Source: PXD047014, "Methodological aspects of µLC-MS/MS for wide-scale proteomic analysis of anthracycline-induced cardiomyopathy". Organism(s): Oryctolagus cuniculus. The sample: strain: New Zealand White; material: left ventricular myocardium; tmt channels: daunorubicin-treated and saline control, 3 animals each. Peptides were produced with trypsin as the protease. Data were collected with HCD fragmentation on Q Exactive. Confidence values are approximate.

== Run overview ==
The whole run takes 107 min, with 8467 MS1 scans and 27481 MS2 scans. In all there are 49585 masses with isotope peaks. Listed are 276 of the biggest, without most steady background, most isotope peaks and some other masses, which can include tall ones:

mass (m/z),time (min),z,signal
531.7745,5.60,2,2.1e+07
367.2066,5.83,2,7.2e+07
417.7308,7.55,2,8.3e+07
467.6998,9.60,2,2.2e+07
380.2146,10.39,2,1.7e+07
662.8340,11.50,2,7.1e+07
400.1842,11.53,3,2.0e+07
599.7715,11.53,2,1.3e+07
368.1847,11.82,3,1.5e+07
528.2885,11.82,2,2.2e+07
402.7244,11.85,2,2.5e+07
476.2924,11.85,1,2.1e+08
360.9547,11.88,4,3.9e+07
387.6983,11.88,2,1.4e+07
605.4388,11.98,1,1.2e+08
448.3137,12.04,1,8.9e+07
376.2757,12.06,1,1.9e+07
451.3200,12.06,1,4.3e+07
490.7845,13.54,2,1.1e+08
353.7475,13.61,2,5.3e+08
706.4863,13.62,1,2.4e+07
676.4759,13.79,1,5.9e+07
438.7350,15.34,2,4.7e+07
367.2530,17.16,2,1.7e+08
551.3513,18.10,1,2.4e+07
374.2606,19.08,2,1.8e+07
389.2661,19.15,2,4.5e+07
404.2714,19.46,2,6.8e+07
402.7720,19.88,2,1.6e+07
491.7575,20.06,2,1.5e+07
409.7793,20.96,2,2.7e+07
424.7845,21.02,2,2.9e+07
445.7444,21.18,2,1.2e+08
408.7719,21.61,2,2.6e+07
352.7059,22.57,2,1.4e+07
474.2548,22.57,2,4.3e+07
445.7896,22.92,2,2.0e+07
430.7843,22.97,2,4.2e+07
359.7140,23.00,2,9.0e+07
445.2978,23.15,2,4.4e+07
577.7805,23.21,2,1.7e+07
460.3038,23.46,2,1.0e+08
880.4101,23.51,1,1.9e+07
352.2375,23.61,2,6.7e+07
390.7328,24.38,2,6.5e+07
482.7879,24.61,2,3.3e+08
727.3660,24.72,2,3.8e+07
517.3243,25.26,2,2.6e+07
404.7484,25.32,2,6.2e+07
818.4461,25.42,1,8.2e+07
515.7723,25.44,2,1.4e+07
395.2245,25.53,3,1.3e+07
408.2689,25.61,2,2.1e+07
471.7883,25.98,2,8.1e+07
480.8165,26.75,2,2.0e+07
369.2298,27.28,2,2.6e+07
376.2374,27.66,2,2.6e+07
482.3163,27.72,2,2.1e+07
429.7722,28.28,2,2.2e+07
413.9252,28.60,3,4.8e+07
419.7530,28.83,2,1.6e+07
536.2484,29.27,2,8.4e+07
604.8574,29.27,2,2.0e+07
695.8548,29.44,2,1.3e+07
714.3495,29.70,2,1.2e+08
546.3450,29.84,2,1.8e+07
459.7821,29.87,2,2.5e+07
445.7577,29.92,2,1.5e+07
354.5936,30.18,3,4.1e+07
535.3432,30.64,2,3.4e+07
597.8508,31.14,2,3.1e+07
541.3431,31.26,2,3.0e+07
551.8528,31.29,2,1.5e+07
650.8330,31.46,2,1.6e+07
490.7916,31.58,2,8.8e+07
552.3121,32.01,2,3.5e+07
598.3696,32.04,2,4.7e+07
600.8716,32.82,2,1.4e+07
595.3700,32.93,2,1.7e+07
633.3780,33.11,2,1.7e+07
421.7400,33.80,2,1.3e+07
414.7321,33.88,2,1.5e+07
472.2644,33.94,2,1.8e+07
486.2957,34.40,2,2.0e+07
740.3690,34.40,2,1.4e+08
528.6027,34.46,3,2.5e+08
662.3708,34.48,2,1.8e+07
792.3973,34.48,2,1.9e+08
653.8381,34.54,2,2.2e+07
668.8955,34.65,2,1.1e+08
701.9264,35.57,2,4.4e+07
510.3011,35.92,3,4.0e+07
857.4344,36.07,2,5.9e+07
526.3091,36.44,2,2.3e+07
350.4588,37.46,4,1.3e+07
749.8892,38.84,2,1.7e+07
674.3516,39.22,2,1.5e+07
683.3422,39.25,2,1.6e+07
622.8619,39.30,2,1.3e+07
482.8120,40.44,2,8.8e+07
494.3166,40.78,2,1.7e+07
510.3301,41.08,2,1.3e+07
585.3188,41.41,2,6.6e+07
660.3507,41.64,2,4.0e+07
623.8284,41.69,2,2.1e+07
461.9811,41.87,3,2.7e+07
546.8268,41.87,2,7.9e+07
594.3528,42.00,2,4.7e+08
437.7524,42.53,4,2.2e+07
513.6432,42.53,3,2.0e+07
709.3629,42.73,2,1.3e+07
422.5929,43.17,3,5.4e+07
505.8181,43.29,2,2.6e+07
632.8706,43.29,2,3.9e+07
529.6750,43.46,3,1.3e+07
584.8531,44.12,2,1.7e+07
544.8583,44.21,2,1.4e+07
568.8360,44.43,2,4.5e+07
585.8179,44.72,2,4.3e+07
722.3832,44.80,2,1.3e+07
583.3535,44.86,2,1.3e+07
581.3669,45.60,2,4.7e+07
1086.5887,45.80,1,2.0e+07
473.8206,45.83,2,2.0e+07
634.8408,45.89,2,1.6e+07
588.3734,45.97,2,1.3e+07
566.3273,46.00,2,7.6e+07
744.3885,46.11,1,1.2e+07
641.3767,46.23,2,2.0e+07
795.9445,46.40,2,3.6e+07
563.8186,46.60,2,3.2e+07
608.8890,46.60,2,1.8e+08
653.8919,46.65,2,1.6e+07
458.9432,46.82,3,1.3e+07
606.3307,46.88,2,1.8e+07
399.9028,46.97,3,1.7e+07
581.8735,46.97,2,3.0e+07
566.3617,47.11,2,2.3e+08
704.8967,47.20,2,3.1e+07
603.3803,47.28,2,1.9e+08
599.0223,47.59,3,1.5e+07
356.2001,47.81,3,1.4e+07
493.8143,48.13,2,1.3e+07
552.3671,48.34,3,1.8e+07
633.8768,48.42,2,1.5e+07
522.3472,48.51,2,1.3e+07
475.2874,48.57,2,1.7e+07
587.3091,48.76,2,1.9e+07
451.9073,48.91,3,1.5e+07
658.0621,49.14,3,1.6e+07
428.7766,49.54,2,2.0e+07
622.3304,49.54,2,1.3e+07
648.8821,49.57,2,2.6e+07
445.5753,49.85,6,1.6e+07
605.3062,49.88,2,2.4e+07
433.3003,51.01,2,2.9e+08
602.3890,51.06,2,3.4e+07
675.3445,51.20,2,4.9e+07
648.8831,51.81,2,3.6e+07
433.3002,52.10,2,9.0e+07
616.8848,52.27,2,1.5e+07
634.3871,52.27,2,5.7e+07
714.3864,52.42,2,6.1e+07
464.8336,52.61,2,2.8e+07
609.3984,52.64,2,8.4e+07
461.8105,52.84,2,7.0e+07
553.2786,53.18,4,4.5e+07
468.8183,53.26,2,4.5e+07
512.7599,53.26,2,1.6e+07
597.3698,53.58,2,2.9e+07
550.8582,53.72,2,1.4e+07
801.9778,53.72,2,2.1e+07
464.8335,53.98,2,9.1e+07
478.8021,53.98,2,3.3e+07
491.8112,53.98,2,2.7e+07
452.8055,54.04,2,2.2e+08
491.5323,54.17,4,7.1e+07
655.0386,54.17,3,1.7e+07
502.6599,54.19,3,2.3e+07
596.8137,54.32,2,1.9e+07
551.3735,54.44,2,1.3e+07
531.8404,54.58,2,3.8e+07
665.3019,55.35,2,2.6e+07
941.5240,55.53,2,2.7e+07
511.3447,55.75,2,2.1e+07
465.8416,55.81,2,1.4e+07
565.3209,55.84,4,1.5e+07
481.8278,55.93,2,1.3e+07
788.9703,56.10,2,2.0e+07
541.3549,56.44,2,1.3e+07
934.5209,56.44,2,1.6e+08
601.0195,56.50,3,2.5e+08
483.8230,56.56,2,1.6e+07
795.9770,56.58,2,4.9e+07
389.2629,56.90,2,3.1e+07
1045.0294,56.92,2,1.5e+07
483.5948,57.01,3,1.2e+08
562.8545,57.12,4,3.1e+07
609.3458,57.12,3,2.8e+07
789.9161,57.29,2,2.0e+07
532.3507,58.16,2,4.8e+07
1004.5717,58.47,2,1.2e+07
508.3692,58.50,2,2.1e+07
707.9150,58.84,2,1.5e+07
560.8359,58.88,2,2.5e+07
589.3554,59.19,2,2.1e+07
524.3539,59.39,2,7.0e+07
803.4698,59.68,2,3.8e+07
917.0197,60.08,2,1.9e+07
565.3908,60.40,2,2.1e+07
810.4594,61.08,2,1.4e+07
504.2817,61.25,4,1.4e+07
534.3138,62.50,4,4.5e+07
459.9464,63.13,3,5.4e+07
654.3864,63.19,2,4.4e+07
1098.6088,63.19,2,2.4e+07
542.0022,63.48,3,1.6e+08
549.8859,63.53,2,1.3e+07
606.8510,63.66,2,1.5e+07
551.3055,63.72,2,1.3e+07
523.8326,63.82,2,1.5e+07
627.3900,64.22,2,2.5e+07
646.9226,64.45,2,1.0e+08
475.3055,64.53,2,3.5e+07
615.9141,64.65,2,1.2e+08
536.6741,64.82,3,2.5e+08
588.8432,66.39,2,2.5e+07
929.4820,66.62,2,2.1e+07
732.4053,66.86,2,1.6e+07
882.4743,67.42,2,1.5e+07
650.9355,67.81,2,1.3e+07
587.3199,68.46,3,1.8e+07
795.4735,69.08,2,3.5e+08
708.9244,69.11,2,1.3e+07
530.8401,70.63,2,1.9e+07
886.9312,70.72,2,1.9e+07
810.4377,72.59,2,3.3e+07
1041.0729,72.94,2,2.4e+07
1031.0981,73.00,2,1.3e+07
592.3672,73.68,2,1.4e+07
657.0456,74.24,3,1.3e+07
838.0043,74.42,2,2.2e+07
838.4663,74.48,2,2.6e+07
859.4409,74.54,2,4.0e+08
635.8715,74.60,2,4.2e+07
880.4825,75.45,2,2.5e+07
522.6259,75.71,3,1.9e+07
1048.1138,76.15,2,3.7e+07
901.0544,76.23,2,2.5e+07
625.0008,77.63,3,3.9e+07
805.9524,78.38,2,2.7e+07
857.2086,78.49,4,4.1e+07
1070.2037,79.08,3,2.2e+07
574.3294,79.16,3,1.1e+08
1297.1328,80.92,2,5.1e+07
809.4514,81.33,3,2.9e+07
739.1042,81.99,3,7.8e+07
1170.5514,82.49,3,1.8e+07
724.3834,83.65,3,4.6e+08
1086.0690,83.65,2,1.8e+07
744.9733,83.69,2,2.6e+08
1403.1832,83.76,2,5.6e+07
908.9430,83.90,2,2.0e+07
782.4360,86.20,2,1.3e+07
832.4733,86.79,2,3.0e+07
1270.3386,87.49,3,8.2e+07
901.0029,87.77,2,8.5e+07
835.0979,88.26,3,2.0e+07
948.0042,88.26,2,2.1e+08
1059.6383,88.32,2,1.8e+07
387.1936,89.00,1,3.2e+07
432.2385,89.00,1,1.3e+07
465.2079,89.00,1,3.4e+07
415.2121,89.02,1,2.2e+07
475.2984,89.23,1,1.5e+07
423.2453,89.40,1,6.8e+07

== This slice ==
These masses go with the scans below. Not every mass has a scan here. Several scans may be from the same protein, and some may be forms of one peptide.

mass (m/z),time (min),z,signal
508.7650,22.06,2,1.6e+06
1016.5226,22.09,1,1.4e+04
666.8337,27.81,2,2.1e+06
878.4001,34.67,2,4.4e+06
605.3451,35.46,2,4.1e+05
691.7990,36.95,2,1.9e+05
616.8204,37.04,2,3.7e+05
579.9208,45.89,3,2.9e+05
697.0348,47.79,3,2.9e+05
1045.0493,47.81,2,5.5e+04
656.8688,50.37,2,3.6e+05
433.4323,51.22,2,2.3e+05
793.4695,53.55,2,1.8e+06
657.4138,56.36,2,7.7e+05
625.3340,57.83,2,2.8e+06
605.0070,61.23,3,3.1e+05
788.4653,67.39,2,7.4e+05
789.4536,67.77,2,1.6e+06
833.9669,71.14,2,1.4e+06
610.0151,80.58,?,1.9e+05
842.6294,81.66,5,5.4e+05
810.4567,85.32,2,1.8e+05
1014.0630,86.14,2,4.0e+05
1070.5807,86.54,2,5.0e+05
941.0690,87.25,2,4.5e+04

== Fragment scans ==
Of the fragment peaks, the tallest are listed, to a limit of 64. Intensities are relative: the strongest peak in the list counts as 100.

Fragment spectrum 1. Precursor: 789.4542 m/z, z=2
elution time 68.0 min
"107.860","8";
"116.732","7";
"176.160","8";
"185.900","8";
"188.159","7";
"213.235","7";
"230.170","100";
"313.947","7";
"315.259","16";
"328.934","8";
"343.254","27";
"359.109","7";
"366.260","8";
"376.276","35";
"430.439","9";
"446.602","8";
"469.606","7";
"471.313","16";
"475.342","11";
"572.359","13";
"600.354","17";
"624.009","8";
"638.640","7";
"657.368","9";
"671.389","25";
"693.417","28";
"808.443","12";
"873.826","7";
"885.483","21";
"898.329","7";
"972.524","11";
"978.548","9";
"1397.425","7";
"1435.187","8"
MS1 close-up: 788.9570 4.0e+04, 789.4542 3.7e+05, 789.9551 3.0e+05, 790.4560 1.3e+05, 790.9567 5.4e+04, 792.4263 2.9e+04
Peak assignments: 376.276 = y1 +K[+229.1629] | 475.342 = y2 +V | 693.417 = y4 +SM | 808.443 = y5 +D | 978.548 = y7 +AV | 343.254 = b1 +[+229.1629]-L | 471.313 = b2 +Q | 600.354 = b3 +E | 671.389 = b4 +A | 885.483 = b6 +VD | 972.524 = b7 +S | 315.259 = a1 | 572.359 = a3 | 230.170 = intact tag
Proposed sequence: [+229.1629]-LQEAVDSMVK[+229.1629] - 99%
Protein: Protein FAM136A (A0A5F9DV15)

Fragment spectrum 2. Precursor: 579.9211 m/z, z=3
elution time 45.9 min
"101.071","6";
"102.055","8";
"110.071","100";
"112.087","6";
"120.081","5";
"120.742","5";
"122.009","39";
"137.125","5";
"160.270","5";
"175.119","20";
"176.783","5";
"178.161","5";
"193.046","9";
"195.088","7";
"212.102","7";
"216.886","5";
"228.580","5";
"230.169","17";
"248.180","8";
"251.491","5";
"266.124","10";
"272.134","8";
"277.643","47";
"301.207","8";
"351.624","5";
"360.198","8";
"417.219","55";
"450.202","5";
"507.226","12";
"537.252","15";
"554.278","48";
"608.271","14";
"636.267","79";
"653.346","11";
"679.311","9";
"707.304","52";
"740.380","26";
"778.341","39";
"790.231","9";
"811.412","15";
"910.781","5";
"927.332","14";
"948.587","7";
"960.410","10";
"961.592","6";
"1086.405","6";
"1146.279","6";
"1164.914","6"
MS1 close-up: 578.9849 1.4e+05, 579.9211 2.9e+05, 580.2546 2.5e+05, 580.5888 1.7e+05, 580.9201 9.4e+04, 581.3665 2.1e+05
Peak assignments: 175.119 = y1 +R | 360.198 = y3 +AN | 417.219 = y4 +G | 554.278 = y5 +H | 277.643 = y5++ | 653.346 = y6 +V | 740.380 = y7 +S | 811.412 = y8 +A | 960.410 = y9 +C[+45.9877] | 301.207 = b1 +[+229.1629]-A | 450.202 = b2 +C[+45.9877] | 507.226 = b3 +G | 636.267 = b4 +E | 707.304 = b5 +A | 778.341 = b6 +A | 927.332 = b7 +C[+45.9877] | 272.134 = y2-NH3 | 537.252 = y5-NH3 | 608.271 = a4 | 679.311 = a5 | 195.088 = int HG | 266.124 = int HGA | 102.055 = immonium E | 110.071 = immonium H | 112.087 = immonium R-NH3 | 230.169 = intact tag
Proposed sequence: [+229.1629]-AC[+45.9877]GEAAC[+45.9877]ASVHGANR - 99%
Protein: Succinate dehydrogenase [ubiquinone] flavoprotein subunit, mitochondrial (SDHA, G1U7G6)

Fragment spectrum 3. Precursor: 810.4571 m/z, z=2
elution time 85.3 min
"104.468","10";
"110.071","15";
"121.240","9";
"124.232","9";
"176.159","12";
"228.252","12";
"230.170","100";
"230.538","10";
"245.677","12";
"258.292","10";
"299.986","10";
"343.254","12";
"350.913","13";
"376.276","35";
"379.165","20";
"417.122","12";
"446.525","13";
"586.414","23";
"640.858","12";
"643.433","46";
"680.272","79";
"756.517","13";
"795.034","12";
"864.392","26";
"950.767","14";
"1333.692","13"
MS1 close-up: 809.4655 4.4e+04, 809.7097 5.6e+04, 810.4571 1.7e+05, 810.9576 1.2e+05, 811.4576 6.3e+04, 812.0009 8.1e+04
Peak assignments: 376.276 = y1 +K[+229.1629] | 586.414 = y3 +PL | 643.433 = y4 +G | 756.517 = y5 +L | 379.165 = b1 +[+229.1629]-C[+45.9877] | 680.272 = b3 +WD | 864.392 = b5 +IA | 230.170 = intact tag
Proposed sequence: [+229.1629]-C[+45.9877]WDIALGPLK[+229.1629] - 99%
Protein: ER membrane protein complex subunit 4 (EMC4, G1SQG1)

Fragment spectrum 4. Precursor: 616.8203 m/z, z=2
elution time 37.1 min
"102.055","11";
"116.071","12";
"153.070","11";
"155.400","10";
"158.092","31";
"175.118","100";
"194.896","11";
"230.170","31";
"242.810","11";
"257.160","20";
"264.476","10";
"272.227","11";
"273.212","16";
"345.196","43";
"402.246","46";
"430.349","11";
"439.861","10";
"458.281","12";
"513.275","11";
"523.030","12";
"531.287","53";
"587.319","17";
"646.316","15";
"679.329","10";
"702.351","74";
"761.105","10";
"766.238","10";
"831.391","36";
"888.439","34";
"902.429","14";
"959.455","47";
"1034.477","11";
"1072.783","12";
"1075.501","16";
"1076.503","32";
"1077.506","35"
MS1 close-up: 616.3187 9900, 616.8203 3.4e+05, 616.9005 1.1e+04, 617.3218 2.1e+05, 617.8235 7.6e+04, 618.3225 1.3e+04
Peak assignments: 175.118 = y1 +R | 402.246 = y4 +AGV | 531.287 = y5 +E | 646.316 = y6 +D | 888.439 = y8 +LE | 345.196 = b1 +[+229.1629]-D | 458.281 = b2 +L | 587.319 = b3 +E | 702.351 = b4 +D | 831.391 = b5 +E | 902.429 = b6 +A | 959.455 = b7 +G | 158.092 = y1-NH3 | 257.160 = y2-NH3 | 513.275 = y5-H2O | 102.055 = immonium E | 230.170 = intact tag
Proposed sequence: [+229.1629]-DLEDEAGVR - 99%
Protein: protein-histidine N-methyltransferase (SETD3, A0A5F9DM36)

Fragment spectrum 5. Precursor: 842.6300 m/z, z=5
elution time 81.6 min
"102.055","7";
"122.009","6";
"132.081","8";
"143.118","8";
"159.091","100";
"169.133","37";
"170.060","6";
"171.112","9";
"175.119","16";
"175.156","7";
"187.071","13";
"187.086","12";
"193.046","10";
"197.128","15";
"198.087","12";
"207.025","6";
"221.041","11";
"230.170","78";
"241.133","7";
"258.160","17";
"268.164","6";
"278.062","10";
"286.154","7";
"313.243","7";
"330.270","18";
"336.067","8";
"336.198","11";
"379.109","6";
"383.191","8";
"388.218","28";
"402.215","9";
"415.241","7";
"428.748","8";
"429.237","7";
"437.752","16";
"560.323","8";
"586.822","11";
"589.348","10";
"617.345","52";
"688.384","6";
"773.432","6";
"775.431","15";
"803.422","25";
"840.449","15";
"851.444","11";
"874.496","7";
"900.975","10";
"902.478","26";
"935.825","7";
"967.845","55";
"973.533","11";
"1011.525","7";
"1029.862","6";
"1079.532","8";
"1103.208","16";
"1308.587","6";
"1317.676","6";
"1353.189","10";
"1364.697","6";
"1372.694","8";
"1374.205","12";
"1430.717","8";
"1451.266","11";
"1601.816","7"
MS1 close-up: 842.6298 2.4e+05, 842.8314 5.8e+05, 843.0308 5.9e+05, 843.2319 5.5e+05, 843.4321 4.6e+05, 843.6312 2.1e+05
Peak assignments: 1364.697 = y10 | 803.422 = b6 | 902.478 = b7 +V | 1372.694 = b12 | 102.055 = immonium E | 230.170 = intact tag
Proposed sequence: [+229.1629]-ESTGAQVQVAGDM[+15.9949]LPN[+0.9840]STERAITIAGVPQSVTEC[+45.9877]VK[+229.1629] selected as M+1 - 30%; [+229.1629]-ESTGAQVQVAGDM[+15.9949]LPNSTERAITIAGVPQSVTEC[+45.9877]VK[+229.1629] selected as M+2 - 5%; [+229.1629]-ESTGAQVQVAGDM[+15.9949]LPNSTERAITIAGVPQ[+0.9840]SVTEC[+45.9877]VK[+229.1629] selected as M+1 - 5%
A deamidated peptide is hard to tell from a heavier isotope of the unmodified one.
Protein: Poly(rC)-binding protein 1 (PCBP1, O19048), if the peptide is right

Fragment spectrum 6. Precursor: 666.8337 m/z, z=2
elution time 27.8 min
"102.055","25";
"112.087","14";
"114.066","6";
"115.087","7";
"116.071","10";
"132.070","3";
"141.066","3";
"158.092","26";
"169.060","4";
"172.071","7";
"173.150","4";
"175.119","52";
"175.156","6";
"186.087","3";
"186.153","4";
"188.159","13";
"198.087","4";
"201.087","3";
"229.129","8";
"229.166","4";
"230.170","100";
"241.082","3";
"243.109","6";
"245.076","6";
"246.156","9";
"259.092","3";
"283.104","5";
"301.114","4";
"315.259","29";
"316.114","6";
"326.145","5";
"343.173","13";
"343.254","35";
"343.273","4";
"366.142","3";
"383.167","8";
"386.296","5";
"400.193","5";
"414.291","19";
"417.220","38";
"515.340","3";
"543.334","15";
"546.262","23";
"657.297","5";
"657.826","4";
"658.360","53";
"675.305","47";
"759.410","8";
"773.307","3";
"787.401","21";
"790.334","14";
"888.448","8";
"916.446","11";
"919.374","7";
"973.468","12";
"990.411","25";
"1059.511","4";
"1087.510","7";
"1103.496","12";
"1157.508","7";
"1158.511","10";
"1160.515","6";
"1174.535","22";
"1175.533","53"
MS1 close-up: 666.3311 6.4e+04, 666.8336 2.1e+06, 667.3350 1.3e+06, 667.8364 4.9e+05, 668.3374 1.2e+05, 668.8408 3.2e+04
Peak assignments: 175.119 = y1 +R | 246.156 = y2 +A | 417.220 = y4 +GN | 546.262 = y5 +E | 675.305 = y6 +E | 790.334 = y7 +D | 919.374 = y8 +E | 990.411 = y9 +A | 343.254 = b1 +[+229.1629]-L | 414.291 = b2 +A | 543.334 = b3 +E | 658.360 = b4 +D | 787.401 = b5 +E | 916.446 = b6 +E | 973.468 = b7 +G | 1087.510 = b8 +N | 158.092 = y1-NH3 | 229.129 = y2-NH3 | 343.173 = y3-NH3 | 400.193 = y4-NH3 | 657.297 = y6-H2O | 773.307 = y7-NH3 | 315.259 = a1 | 386.296 = a2 | 515.340 = a3 | 759.410 = a5 | 888.448 = a6 | 1059.511 = a8 | 657.826 = p-H2O++ | 172.071 = int GN | 186.087 = int NA | 201.087 = int AE | 241.082 = int EE-H2O | 243.109 = int GNA | 245.076 = int ED | 259.092 = int EE | 283.104 = int EGN-H2O | 301.114 = int EGN | 316.114 = int AED | 102.055 = immonium E | 112.087 = immonium R-NH3 | 230.170 = intact tag
Proposed sequence: [+229.1629]-LAEDEEGNAR - 99%
Protein: Dihydrolipoamide acetyltransferase component of pyruvate dehydrogenase complex (PDHX, G1SU97)

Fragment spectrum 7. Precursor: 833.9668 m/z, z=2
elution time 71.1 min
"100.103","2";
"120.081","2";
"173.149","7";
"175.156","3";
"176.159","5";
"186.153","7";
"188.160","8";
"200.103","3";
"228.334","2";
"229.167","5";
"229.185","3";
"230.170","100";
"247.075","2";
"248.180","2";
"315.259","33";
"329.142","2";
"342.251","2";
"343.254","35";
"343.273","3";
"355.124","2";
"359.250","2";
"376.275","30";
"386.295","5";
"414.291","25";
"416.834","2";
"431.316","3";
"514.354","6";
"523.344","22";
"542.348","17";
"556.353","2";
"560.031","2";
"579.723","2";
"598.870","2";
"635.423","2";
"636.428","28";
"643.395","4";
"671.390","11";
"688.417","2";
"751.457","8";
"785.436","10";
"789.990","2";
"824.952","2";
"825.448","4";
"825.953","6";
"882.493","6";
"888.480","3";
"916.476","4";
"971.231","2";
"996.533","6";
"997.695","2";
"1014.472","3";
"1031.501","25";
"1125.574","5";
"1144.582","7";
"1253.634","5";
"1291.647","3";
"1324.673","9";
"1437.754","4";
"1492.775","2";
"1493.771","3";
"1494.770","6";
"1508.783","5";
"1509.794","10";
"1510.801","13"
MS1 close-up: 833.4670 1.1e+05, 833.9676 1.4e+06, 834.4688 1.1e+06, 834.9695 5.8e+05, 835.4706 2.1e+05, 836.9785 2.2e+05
Peak assignments: 376.275 = y1 +K[+229.1629] | 523.344 = y2 +F | 636.428 = y3 +L | 751.457 = y4 +D | 882.493 = y5 +M | 996.533 = y6 +N | 1125.574 = y7 +E | 1253.634 = y8 +Q | 1324.673 = y9 +A | 343.254 = b1 +[+229.1629]-L | 414.291 = b2 +A | 542.348 = b3 +Q | 671.390 = b4 +E | 785.436 = b5 +N | 916.476 = b6 +M | 1031.501 = b7 +D | 1144.582 = b8 +L | 1291.647 = b9 +F | 359.250 = y1-NH3 | 1014.472 = b7-NH3 | 315.259 = a1 | 386.295 = a2 | 514.354 = a3 | 643.395 = a4 | 888.480 = a6 | 824.952 = p-H2O++ | 825.448 = p-NH3++ | 200.103 = int AQ | 247.075 = int MD | 329.142 = int AQE | 120.081 = immonium F | 230.170 = intact tag | 825.953 = p-NH3++ isotope
Proposed sequence: [+229.1629]-LAQENMDLFK[+229.1629] - 99%
Protein: Catenin alpha-1 (CTNNA1, Q59I72)

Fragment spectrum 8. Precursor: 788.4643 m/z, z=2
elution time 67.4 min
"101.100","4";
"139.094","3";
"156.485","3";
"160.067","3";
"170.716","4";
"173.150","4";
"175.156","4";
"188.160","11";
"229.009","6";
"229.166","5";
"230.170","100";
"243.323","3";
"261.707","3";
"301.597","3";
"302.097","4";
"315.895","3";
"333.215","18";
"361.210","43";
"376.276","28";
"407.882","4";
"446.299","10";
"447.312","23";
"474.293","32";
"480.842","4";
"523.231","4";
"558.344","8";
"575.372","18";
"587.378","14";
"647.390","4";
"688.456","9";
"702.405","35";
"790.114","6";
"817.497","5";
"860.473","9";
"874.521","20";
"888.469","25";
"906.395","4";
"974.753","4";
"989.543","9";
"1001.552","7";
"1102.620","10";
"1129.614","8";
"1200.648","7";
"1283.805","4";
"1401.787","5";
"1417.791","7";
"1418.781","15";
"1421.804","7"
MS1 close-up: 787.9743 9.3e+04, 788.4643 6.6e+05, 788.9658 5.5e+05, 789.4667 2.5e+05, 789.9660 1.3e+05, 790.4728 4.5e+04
Peak assignments: 376.276 = y1 +K[+229.1629] | 447.312 = y2 +A | 575.372 = y3 +Q | 688.456 = y4 +I | 817.497 = y5 +E | 874.521 = y6 +G | 989.543 = y7 +D | 1102.620 = y8 +L | 361.210 = b1 +[+229.1629]-M | 474.293 = b2 +L | 587.378 = b3 +L | 702.405 = b4 +D | 888.469 = b6 +GE | 1001.552 = b7 +I | 1129.614 = b8 +Q | 1200.648 = b9 +A | 558.344 = y3-NH3 | 333.215 = a1 | 446.299 = a2 | 860.473 = a6 | 302.097 = int DGE | 230.170 = intact tag
Proposed sequence: [+229.1629]-MLLDGEIQAK[+229.1629] - 99%
Protein: Alpha-aminoadipic semialdehyde synthase, mitochondrial (AASS, G1T508)

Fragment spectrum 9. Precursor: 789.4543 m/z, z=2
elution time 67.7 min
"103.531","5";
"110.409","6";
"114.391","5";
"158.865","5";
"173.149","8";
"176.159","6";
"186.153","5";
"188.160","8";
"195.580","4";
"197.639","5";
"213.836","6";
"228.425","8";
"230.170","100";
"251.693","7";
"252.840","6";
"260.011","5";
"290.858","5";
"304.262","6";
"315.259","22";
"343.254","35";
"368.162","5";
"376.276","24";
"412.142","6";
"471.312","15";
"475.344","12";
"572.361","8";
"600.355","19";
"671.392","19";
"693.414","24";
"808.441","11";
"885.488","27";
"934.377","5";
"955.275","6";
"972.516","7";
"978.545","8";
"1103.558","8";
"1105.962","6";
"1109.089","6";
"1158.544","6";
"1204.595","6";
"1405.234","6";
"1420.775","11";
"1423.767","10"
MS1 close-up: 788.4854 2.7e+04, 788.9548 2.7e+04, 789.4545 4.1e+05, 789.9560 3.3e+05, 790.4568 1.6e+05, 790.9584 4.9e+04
The same precursor as scan 1 and at about the same time. Recurring here: that scan's b4, b6, b7, y1, y2, y4, y5 and y7.
Peak assignments: 376.276 = y1 +K[+229.1629] | 475.344 = y2 +V | 693.414 = y4 +SM | 808.441 = y5 +D | 978.545 = y7 +AV | 343.254 = b1 +[+229.1629]-L | 471.312 = b2 +Q | 600.355 = b3 +E | 671.392 = b4 +A | 885.488 = b6 +VD | 972.516 = b7 +S | 1103.558 = b8 +M | 315.259 = a1 | 572.361 = a3 | 230.170 = intact tag
Proposed sequence: [+229.1629]-LQEAVDSMVK[+229.1629] - 99%
Protein: Protein FAM136A (A0A5F9DV15)

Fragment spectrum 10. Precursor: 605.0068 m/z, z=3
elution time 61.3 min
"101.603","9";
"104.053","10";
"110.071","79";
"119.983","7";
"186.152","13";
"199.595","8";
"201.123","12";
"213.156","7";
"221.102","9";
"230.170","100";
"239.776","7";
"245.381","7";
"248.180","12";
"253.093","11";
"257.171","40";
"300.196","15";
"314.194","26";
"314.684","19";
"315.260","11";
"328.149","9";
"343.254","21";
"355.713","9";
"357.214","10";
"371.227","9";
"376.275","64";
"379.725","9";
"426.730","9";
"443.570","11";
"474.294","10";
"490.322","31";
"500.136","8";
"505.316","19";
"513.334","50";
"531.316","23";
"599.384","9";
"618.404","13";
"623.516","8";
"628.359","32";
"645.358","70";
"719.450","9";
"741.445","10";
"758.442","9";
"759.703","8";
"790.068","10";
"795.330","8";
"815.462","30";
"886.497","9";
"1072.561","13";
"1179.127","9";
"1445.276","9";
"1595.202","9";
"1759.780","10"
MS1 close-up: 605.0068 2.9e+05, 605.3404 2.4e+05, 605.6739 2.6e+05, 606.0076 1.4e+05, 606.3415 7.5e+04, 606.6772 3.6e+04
Peak assignments: 376.275 = y1 +K[+229.1629] | 513.334 = y2 +H | 257.171 = y2++ | 628.359 = y3 +D | 314.684 = y3++ | 741.445 = y4 +I | 371.227 = y4++ | 343.254 = b1 +[+229.1629]-I | 474.294 = b2 +M | 531.316 = b3 +G | 645.358 = b4 +N | 758.442 = b5 +L | 815.462 = b6 +G | 886.497 = b7 +A | 1072.561 = b9 +AD | 315.260 = a1 | 253.093 = int DH | 104.053 = immonium M | 110.071 = immonium H | 230.170 = intact tag
Proposed sequence: [+229.1629]-IMGNLGAADIDHK[+229.1629] - 99%
Protein: Uncharacterized protein (G1TVG7)

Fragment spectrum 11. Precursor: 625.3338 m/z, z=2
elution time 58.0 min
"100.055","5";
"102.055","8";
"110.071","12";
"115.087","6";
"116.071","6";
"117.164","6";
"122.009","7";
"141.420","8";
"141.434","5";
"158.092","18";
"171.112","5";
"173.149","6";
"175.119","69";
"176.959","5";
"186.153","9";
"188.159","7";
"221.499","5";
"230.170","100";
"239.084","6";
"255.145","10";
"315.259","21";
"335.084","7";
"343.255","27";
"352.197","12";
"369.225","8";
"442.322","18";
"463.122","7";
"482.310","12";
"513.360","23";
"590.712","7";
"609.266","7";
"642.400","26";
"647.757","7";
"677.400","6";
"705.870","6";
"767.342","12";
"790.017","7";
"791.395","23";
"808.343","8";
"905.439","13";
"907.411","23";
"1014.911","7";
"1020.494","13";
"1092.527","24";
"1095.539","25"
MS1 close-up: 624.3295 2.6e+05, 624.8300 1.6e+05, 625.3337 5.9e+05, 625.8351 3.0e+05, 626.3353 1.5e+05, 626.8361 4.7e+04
Peak assignments: 175.119 = y1 +R | 808.343 = y7 | 907.411 = y8 +V | 343.255 = b1 +[+229.1629]-I | 442.322 = b2 +V | 513.360 = b3 +A | 642.400 = b4 +E | 791.395 = b5 +C[+45.9877] | 905.439 = b6 +N | 158.092 = y1-NH3 | 315.259 = a1 | 171.112 = int VA | 335.084 = int C[+45.9877]NA | 102.055 = immonium E | 230.170 = intact tag
Proposed sequence: [+229.1629]-IVAEC[+45.9877]NAVR - 99%
Protein: Catenin alpha-1 (CTNNA1, Q59I72)

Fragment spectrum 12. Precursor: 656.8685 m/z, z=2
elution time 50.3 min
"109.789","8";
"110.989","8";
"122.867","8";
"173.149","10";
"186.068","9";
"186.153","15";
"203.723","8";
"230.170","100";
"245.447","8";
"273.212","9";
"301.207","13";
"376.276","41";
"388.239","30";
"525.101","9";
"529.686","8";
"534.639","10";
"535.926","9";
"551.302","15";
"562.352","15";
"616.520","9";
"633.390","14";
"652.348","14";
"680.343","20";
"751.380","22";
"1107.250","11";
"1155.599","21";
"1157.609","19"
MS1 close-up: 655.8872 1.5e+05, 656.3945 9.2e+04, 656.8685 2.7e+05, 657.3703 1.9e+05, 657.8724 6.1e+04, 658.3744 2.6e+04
Peak assignments: 376.276 = y1 +K[+229.1629] | 562.352 = y2 +W | 633.390 = y3 +A | 301.207 = b1 +[+229.1629]-A | 388.239 = b2 +S | 551.302 = b3 +Y | 680.343 = b4 +E | 751.380 = b5 +A | 273.212 = a1 | 652.348 = a4 | 230.170 = intact tag
Proposed sequence: [+229.1629]-ASYEAWK[+229.1629] - 99%
Protein: Ubiquitin protein ligase E3 component n-recognin 4 (UBR4, G1SCY3)

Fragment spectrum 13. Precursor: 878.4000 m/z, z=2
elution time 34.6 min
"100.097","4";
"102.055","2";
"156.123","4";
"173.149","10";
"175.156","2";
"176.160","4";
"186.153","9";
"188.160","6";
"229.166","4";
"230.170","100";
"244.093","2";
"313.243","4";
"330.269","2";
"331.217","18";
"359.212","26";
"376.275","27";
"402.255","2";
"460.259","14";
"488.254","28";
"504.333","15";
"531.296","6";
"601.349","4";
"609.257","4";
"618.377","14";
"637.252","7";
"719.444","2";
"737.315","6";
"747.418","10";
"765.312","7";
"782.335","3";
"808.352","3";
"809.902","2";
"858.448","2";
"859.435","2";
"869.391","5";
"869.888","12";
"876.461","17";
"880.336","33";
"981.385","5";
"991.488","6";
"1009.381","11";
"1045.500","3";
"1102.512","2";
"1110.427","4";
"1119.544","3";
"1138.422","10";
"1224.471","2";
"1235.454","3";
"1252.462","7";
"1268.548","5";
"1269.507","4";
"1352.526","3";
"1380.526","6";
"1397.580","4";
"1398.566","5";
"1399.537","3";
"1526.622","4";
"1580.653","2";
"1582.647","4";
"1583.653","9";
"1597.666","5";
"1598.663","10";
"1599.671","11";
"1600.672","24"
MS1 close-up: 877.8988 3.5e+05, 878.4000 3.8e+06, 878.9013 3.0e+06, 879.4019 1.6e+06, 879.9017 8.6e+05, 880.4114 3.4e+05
Peak assignments: 376.275 = y1 +K[+229.1629] | 504.333 = y2 +Q | 618.377 = y3 +N | 747.418 = y4 +E | 876.461 = y5 +E | 991.488 = y6 +D | 1119.544 = y7 +Q | 1268.548 = y8 +C[+45.9877] | 1397.580 = y9 +E | 359.212 = b1 +[+229.1629]-E | 488.254 = b2 +E | 637.252 = b3 +C[+45.9877] | 765.312 = b4 +Q | 880.336 = b5 +D | 1009.381 = b6 +E | 1138.422 = b7 +E | 1252.462 = b8 +N | 1380.526 = b9 +Q | 601.349 = y3-NH3 | 858.448 = y5-H2O | 859.435 = y5-NH3 | 1102.512 = y7-NH3 | 331.217 = a1 | 460.259 = a2 | 609.257 = a3 | 737.315 = a4 | 981.385 = a6 | 1110.427 = a7 | 1224.471 = a8 | 1352.526 = a9 | 869.391 = p-H2O++ | 869.888 = p-NH3++ | 244.093 = int QD | 102.055 = immonium E | 230.170 = intact tag
Proposed sequence: [+229.1629]-EEC[+45.9877]QDEENQK[+229.1629] - 99%
Protein: Complement C3 alpha chain (C3, P12247)

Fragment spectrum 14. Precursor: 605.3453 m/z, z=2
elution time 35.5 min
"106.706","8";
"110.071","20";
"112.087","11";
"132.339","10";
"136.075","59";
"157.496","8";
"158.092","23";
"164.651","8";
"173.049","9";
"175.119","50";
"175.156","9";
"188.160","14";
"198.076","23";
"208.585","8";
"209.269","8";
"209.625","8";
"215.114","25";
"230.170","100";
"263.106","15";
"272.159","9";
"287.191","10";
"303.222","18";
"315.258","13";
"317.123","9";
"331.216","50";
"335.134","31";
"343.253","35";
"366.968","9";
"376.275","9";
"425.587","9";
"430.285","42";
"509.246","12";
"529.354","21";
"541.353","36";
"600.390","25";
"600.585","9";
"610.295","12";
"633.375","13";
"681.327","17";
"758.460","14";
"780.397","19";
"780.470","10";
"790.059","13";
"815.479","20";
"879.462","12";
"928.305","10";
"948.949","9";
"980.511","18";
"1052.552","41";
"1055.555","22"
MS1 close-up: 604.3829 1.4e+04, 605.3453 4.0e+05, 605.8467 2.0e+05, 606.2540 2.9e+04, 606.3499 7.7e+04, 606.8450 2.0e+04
Peak assignments: 175.119 = y1 +R | 509.246 = y5 | 610.295 = y6 +T | 681.327 = y7 +A | 780.397 = y8 +V | 879.462 = y9 +V | 331.216 = b1 +[+229.1629]-T | 430.285 = b2 +V | 529.354 = b3 +V | 600.390 = b4 +A | 758.460 = b6 +TG | 815.479 = b7 +G | 158.092 = y1-NH3 | 215.114 = y2-NH3 | 303.222 = a1 | 272.159 = int VAT | 335.134 = int GGYG | 112.087 = immonium R-NH3 | 136.075 = immonium Y | 230.170 = intact tag
Proposed sequence: [+229.1629]-TVVATGGYGR - 99%
Protein: Succinate dehydrogenase [ubiquinone] flavoprotein subunit, mitochondrial (SDHA, G1U7G6)

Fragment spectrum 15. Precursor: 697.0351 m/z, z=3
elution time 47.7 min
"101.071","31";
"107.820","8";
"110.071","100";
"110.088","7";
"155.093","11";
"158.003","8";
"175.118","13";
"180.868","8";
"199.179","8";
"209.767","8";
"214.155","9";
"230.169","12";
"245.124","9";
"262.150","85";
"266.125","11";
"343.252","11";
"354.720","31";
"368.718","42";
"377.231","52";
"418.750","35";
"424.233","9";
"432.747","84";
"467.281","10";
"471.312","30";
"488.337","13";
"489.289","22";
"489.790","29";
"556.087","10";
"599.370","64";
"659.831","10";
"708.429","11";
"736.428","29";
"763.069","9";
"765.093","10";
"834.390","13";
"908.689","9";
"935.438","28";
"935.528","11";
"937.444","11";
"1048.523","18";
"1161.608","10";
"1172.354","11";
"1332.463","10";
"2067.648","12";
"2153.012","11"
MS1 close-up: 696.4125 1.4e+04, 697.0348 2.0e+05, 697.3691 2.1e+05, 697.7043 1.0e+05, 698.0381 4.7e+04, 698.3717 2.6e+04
Peak assignments: 175.118 = y1 +R | 262.150 = y2 +S | 343.252 = b1 +[+229.1629]-L | 471.312 = b2 +Q | 599.370 = b3 +Q | 736.428 = b4 +H | 368.718 = b4++ | 432.747 = b5++ +Q | 489.289 = b6++ +L | 245.124 = y2-NH3 | 834.390 = y8-CH4SO | 935.438 = y9-CH4SO | 1048.523 = y10-CH4SO | 1161.608 = y11-CH4SO | 424.233 = b5-NH3++ | 708.429 = a4 | 266.125 = int QH | 101.071 = immonium Q | 110.071 = immonium H | 230.169 = intact tag
Proposed sequence: [+229.1629]-LQQHQLITVTM[+15.9949]SSDSR - 99%
Protein: Dihydrolipoamide acetyltransferase component of pyruvate dehydrogenase complex (PDHX, G1SU97)

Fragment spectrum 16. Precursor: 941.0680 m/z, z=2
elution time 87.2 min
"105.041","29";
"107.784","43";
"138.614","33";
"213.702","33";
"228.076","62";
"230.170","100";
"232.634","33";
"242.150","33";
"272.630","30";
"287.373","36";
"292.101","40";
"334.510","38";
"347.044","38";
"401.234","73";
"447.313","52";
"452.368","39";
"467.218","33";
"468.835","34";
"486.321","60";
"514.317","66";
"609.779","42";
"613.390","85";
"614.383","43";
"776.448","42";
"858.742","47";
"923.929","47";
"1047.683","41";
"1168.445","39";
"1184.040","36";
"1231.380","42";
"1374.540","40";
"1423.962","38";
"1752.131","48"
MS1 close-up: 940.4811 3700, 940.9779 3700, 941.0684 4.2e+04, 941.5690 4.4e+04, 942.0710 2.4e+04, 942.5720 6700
Peak assignments: 447.313 = y2 +AK[+229.1629] | 401.234 = b2 +[+229.1629]-GN | 514.317 = b3 +L | 613.390 = b4 +V | 776.448 = b5 +Y | 486.321 = a3 | 242.150 = int GLA | 230.170 = intact tag
Proposed sequence: [+229.1629]-GNLVYIIDFGLAK[+229.1629] - 60%
Protein: Casein kinase I isoform delta (CSNK1D, P81123), if the peptide is right

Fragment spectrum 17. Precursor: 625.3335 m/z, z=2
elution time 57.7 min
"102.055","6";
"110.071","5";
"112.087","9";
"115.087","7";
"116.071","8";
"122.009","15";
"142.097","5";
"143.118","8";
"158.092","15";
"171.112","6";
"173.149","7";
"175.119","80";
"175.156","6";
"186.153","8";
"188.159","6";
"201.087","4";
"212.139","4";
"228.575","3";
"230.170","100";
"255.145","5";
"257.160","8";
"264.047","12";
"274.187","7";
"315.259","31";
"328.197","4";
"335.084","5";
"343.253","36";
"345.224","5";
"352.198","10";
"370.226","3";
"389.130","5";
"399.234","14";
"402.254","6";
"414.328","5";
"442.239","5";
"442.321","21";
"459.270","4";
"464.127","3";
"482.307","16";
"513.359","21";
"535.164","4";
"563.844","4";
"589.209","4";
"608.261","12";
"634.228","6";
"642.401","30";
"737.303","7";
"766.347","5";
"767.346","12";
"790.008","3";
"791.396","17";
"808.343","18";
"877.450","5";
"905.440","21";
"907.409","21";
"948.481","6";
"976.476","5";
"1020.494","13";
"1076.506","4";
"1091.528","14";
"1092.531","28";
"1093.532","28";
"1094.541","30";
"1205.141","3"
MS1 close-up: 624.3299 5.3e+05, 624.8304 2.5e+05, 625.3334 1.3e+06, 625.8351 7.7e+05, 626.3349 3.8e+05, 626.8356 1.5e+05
The same precursor as scan 11 and at about the same time. The peaks in common include scan 11's b2, b3, b4, b5, b6, y1, y7 and y8.
Peak assignments: 175.119 = y1 +R | 274.187 = y2 +V | 345.224 = y3 +A | 459.270 = y4 +N | 608.261 = y5 +C[+45.9877] | 737.303 = y6 +E | 808.343 = y7 +A | 907.409 = y8 +V | 343.253 = b1 +[+229.1629]-I | 442.321 = b2 +V | 513.359 = b3 +A | 642.401 = b4 +E | 791.396 = b5 +C[+45.9877] | 905.440 = b6 +N | 976.476 = b7 +A | 158.092 = y1-NH3 | 257.160 = y2-NH3 | 328.197 = y3-NH3 | 442.239 = y4-NH3 | 315.259 = a1 | 414.328 = a2 | 877.450 = a6 | 948.481 = a7 | 143.118 = int VA-CO | 171.112 = int VA | 201.087 = int AE | 264.047 = int C[+45.9877]N | 335.084 = int C[+45.9877]NA | 464.127 = int AEC[+45.9877]N | 102.055 = immonium E | 112.087 = immonium R-NH3 | 230.170 = intact tag
Proposed sequence: [+229.1629]-IVAEC[+45.9877]NAVR - 99%
Protein: Catenin alpha-1 (CTNNA1, Q59I72)

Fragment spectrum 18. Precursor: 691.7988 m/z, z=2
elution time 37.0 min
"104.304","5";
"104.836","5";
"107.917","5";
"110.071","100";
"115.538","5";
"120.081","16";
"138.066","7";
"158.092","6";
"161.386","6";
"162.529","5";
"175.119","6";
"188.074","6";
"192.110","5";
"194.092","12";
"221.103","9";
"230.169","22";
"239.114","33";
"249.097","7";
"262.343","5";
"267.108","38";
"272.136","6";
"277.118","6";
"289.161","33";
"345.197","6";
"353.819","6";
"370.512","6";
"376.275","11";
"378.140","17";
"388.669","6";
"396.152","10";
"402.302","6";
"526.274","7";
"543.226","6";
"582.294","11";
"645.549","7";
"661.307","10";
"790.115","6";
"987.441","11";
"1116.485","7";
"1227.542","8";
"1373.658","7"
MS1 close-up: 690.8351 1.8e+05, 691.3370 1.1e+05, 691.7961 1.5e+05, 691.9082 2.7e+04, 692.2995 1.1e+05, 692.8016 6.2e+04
Peak assignments: 376.275 = y1 +K[+229.1629] | 582.294 = y3 +GC[+45.9877] | 987.441 = y6 +FEE | 1116.485 = y7 +E | 267.108 = b2 +HE | 396.152 = b3 +E | 543.226 = b4 +F | 249.097 = b2-H2O | 378.140 = b3-H2O | 239.114 = a2 | 277.118 = int EF | 110.071 = immonium H | 120.081 = immonium F | 230.169 = intact tag
Proposed sequence: HEEFEEGC[+45.9877]K[+229.1629] - 99%
Protein: Nucleoredoxin (NXN, G1SH26)

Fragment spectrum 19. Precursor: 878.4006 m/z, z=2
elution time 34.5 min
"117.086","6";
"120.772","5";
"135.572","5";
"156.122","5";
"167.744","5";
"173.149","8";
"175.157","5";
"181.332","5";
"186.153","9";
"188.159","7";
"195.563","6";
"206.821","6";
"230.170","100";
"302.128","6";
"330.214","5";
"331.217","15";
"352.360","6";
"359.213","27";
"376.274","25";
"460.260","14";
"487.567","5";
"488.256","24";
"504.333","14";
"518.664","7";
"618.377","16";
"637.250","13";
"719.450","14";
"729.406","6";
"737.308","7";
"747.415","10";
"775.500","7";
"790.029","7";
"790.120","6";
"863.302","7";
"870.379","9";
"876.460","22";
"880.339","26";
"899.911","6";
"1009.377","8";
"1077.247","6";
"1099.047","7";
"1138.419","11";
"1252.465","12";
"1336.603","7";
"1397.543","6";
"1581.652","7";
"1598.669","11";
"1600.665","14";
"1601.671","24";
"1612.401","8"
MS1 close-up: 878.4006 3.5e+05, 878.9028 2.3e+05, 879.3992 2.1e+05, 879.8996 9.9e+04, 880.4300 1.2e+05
Same precursor as scan 13 and at about the same time. The peaks in common include scan 13's b6, b7, b8, y1, y2, y3, y4 and y5.
Peak assignments: 376.274 = y1 +K[+229.1629] | 504.333 = y2 +Q | 618.377 = y3 +N | 747.415 = y4 +E | 876.460 = y5 +E | 359.213 = b1 +[+229.1629]-E | 488.256 = b2 +E | 637.250 = b3 +C[+45.9877] | 880.339 = b5 +QD | 1009.377 = b6 +E | 1138.419 = b7 +E | 1252.465 = b8 +N | 729.406 = y4-H2O | 863.302 = b5-NH3 | 331.217 = a1 | 460.260 = a2 | 230.170 = intact tag
Proposed sequence: [+229.1629]-EEC[+45.9877]QDEENQK[+229.1629] - 99%
Protein: Complement C3 alpha chain (C3, P12247)

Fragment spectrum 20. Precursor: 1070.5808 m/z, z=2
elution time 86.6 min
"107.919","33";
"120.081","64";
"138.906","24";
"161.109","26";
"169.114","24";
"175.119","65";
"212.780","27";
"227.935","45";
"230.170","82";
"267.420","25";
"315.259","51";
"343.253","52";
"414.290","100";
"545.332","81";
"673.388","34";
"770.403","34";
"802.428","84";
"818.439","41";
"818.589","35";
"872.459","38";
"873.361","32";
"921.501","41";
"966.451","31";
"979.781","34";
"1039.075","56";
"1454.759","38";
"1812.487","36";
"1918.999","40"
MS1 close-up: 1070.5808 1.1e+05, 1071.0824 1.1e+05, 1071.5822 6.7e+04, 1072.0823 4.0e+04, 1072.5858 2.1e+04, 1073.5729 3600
Peak assignments: 175.119 = y1 +R | 818.439 = y8 | 343.253 = b1 +[+229.1629]-L | 414.290 = b2 +A | 545.332 = b3 +M | 673.388 = b4 +Q | 802.428 = b5 +E | 315.259 = a1 | 120.081 = immonium F | 230.170 = intact tag
Proposed sequence: [+229.1629]-LAMQEFM[+15.9949]ILPIGAASFR - 90%
Protein: phosphopyruvate hydratase (ENO1, A0A5F9D471)

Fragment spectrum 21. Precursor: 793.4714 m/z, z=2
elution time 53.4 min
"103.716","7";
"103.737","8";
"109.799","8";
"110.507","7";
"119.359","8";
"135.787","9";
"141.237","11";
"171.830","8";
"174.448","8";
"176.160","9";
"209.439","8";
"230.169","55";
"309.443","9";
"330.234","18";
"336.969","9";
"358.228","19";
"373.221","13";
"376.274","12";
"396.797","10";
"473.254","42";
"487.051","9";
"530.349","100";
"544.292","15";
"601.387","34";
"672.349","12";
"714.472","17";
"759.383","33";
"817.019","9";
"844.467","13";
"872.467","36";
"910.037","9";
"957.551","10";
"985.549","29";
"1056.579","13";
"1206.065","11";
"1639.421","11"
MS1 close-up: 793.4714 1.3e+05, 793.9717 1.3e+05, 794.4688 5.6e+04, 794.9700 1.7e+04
Peak assignments: 376.274 = y1 +K[+229.1629] | 530.349 = y3 +PG | 601.387 = y4 +A | 714.472 = y5 +L | 358.228 = b1 +[+229.1629]-Q | 473.254 = b2 +D | 544.292 = b3 +A | 672.349 = b4 +Q | 759.383 = b5 +S | 872.467 = b6 +L | 985.549 = b7 +L | 1056.579 = b8 +A | 330.234 = a1 | 844.467 = a6 | 957.551 = a7 | 230.169 = intact tag
Proposed sequence: [+229.1629]-QDAQSLLAPGK[+229.1629] - 99%
Protein: Alpha-aminoadipic semialdehyde synthase, mitochondrial (AASS, G1T508)

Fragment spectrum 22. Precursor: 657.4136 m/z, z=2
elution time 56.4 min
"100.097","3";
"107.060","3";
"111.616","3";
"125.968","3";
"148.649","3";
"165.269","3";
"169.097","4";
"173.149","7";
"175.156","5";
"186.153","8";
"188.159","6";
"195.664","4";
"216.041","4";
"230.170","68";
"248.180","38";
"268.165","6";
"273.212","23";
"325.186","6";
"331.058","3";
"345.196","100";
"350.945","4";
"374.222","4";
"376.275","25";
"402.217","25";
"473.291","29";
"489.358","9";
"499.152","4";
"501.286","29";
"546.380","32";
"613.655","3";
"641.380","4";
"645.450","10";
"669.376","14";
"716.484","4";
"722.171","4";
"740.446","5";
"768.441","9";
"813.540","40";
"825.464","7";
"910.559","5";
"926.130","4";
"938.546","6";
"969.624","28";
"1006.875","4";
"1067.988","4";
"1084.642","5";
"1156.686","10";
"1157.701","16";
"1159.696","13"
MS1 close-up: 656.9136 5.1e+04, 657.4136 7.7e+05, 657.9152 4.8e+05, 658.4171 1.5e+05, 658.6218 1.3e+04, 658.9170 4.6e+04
Peak assignments: 376.275 = y1 +K[+229.1629] | 489.358 = y2 +L | 546.380 = y3 +G | 645.450 = y4 +V | 716.484 = y5 +A | 813.540 = y6 +P | 969.624 = y8 +GV | 345.196 = b1 +[+229.1629]-N[+0.9840] | 402.217 = b2 +G | 501.286 = b3 +V | 669.376 = b5 +PA | 768.441 = b6 +V | 825.464 = b7 +G | 938.546 = b8 +L | 374.222 = a2 | 473.291 = a3 | 641.380 = a5 | 740.446 = a6 | 910.559 = a8 | 169.097 = int PA | 268.165 = int VPA | 325.186 = int GVPA | 230.170 = intact tag
Proposed sequence: [+229.1629]-N[+0.9840]GVPAVGLK[+229.1629] - 99%
Protein: Coatomer subunit alpha (COPA, G1T7I4)

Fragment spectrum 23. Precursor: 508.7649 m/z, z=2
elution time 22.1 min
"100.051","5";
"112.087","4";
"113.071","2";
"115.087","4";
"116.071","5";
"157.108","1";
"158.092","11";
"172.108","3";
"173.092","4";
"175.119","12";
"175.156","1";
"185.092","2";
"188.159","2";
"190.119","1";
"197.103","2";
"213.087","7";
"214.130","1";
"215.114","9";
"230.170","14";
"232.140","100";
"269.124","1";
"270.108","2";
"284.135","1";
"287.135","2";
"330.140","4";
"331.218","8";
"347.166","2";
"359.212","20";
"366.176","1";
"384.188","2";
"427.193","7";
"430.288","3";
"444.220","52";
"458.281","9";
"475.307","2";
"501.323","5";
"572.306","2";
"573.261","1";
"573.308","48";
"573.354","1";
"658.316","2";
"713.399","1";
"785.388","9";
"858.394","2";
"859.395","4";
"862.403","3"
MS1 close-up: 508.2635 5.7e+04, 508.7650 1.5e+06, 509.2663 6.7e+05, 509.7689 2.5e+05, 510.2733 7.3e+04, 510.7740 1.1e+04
Peak assignments: 175.119 = y1 +R | 232.140 = y2 +G | 347.166 = y3 +D | 444.220 = y4 +P | 658.316 = y6 +VD | 359.212 = b1 +[+229.1629]-E | 458.281 = b2 +V | 573.308 = b3 +D | 785.388 = b5 +PD | 157.108 = y1-H2O | 158.092 = y1-NH3 | 214.130 = y2-H2O | 215.114 = y2-NH3 | 330.140 = y3-NH3 | 427.193 = y4-NH3 | 331.218 = a1 | 430.288 = a2 | 185.092 = int DP-CO | 213.087 = int DP | 270.108 = int PDG | 112.087 = immonium R-NH3 | 230.170 = intact tag
Proposed sequence: [+229.1629]-EVDPDGR - 99%
Protein: Dynamin-1-like protein (DNM1L, A0A5F9D7H7)

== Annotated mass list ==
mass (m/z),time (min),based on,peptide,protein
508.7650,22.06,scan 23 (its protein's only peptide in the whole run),[+229.1629]-EVDPDGR,DNM1L (rests on one peptide)
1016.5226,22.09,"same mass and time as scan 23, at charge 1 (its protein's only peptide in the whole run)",[+229.1629]-EVDPDGR,DNM1L (rests on one peptide)
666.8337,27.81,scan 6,[+229.1629]-LAEDEEGNAR,PDHX
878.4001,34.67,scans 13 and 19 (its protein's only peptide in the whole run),[+229.1629]-EEC[+45.9877]QDEENQK[+229.1629],C3 (rests on one peptide)
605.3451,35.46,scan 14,[+229.1629]-TVVATGGYGR,SDHA
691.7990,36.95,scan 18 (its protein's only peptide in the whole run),HEEFEEGC[+45.9877]K[+229.1629],NXN (rests on one peptide)
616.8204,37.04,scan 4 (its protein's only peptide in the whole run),[+229.1629]-DLEDEAGVR,SETD3 (rests on one peptide)
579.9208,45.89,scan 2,[+229.1629]-AC[+45.9877]GEAAC[+45.9877]ASVHGANR,SDHA
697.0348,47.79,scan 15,[+229.1629]-LQQHQLITVTM[+15.9949]SSDSR,PDHX
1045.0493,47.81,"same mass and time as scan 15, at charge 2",[+229.1629]-LQQHQLITVTM[+15.9949]SSDSR,PDHX
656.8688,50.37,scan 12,[+229.1629]-ASYEAWK[+229.1629],UBR4
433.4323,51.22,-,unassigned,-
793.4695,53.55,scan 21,[+229.1629]-QDAQSLLAPGK[+229.1629],AASS
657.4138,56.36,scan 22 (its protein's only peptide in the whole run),[+229.1629]-N[+0.9840]GVPAVGLK[+229.1629],COPA (rests on one peptide)
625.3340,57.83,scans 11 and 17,[+229.1629]-IVAEC[+45.9877]NAVR,CTNNA1
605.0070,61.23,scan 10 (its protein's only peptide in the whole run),[+229.1629]-IMGNLGAADIDHK[+229.1629],Uncharacterized protein (G1TVG7) (rests on one peptide)
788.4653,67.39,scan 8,[+229.1629]-MLLDGEIQAK[+229.1629],AASS
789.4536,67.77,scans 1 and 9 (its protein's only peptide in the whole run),[+229.1629]-LQEAVDSMVK[+229.1629],Protein FAM136A (A0A5F9DV15) (rests on one peptide)
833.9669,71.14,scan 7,[+229.1629]-LAQENMDLFK[+229.1629],CTNNA1
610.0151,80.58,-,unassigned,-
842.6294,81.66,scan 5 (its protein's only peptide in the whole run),[+229.1629]-ESTGAQVQVAGDM[+15.9949]LPN[+0.9840]STERAITIAGVPQSVTEC[+45.9877]VK[+229.1629] selected as M+1 (only a guess),"PCBP1, if the peptide is right (rests on one peptide)"
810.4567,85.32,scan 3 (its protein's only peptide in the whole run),[+229.1629]-C[+45.9877]WDIALGPLK[+229.1629],EMC4 (rests on one peptide)
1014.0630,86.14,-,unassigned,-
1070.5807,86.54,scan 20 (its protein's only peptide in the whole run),[+229.1629]-LAMQEFM[+15.9949]ILPIGAASFR,ENO1 (rests on one peptide)
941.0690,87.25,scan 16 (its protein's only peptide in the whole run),[+229.1629]-GNLVYIIDFGLAK[+229.1629] (uncertain),"CSNK1D, if the peptide is right (rests on one peptide)"

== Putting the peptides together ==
- Scans 2 and 14: 2 peptides of Succinate dehydrogenase [ubiquinone] flavoprotein subunit, mitochondrial (SDHA, G1U7G6). These scans cover residues 286-295 and 459-473 of its 686 residues.
- Scans 6 and 15: 2 peptides of Dihydrolipoamide acetyltransferase component of pyruvate dehydrogenase complex (PDHX, G1SU97). These scans cover residues 447-472 of its 497 residues.
- Scans 7, 11 and 17: 2 peptides of Catenin alpha-1 (CTNNA1, Q59I72). These scans cover residues 334-342 and 480-489 of its 907 residues.
- Scans 8 and 21: 2 peptides of Alpha-aminoadipic semialdehyde synthase, mitochondrial (AASS, G1T508). These scans cover residues 323-333 and 884-893 of its 926 residues.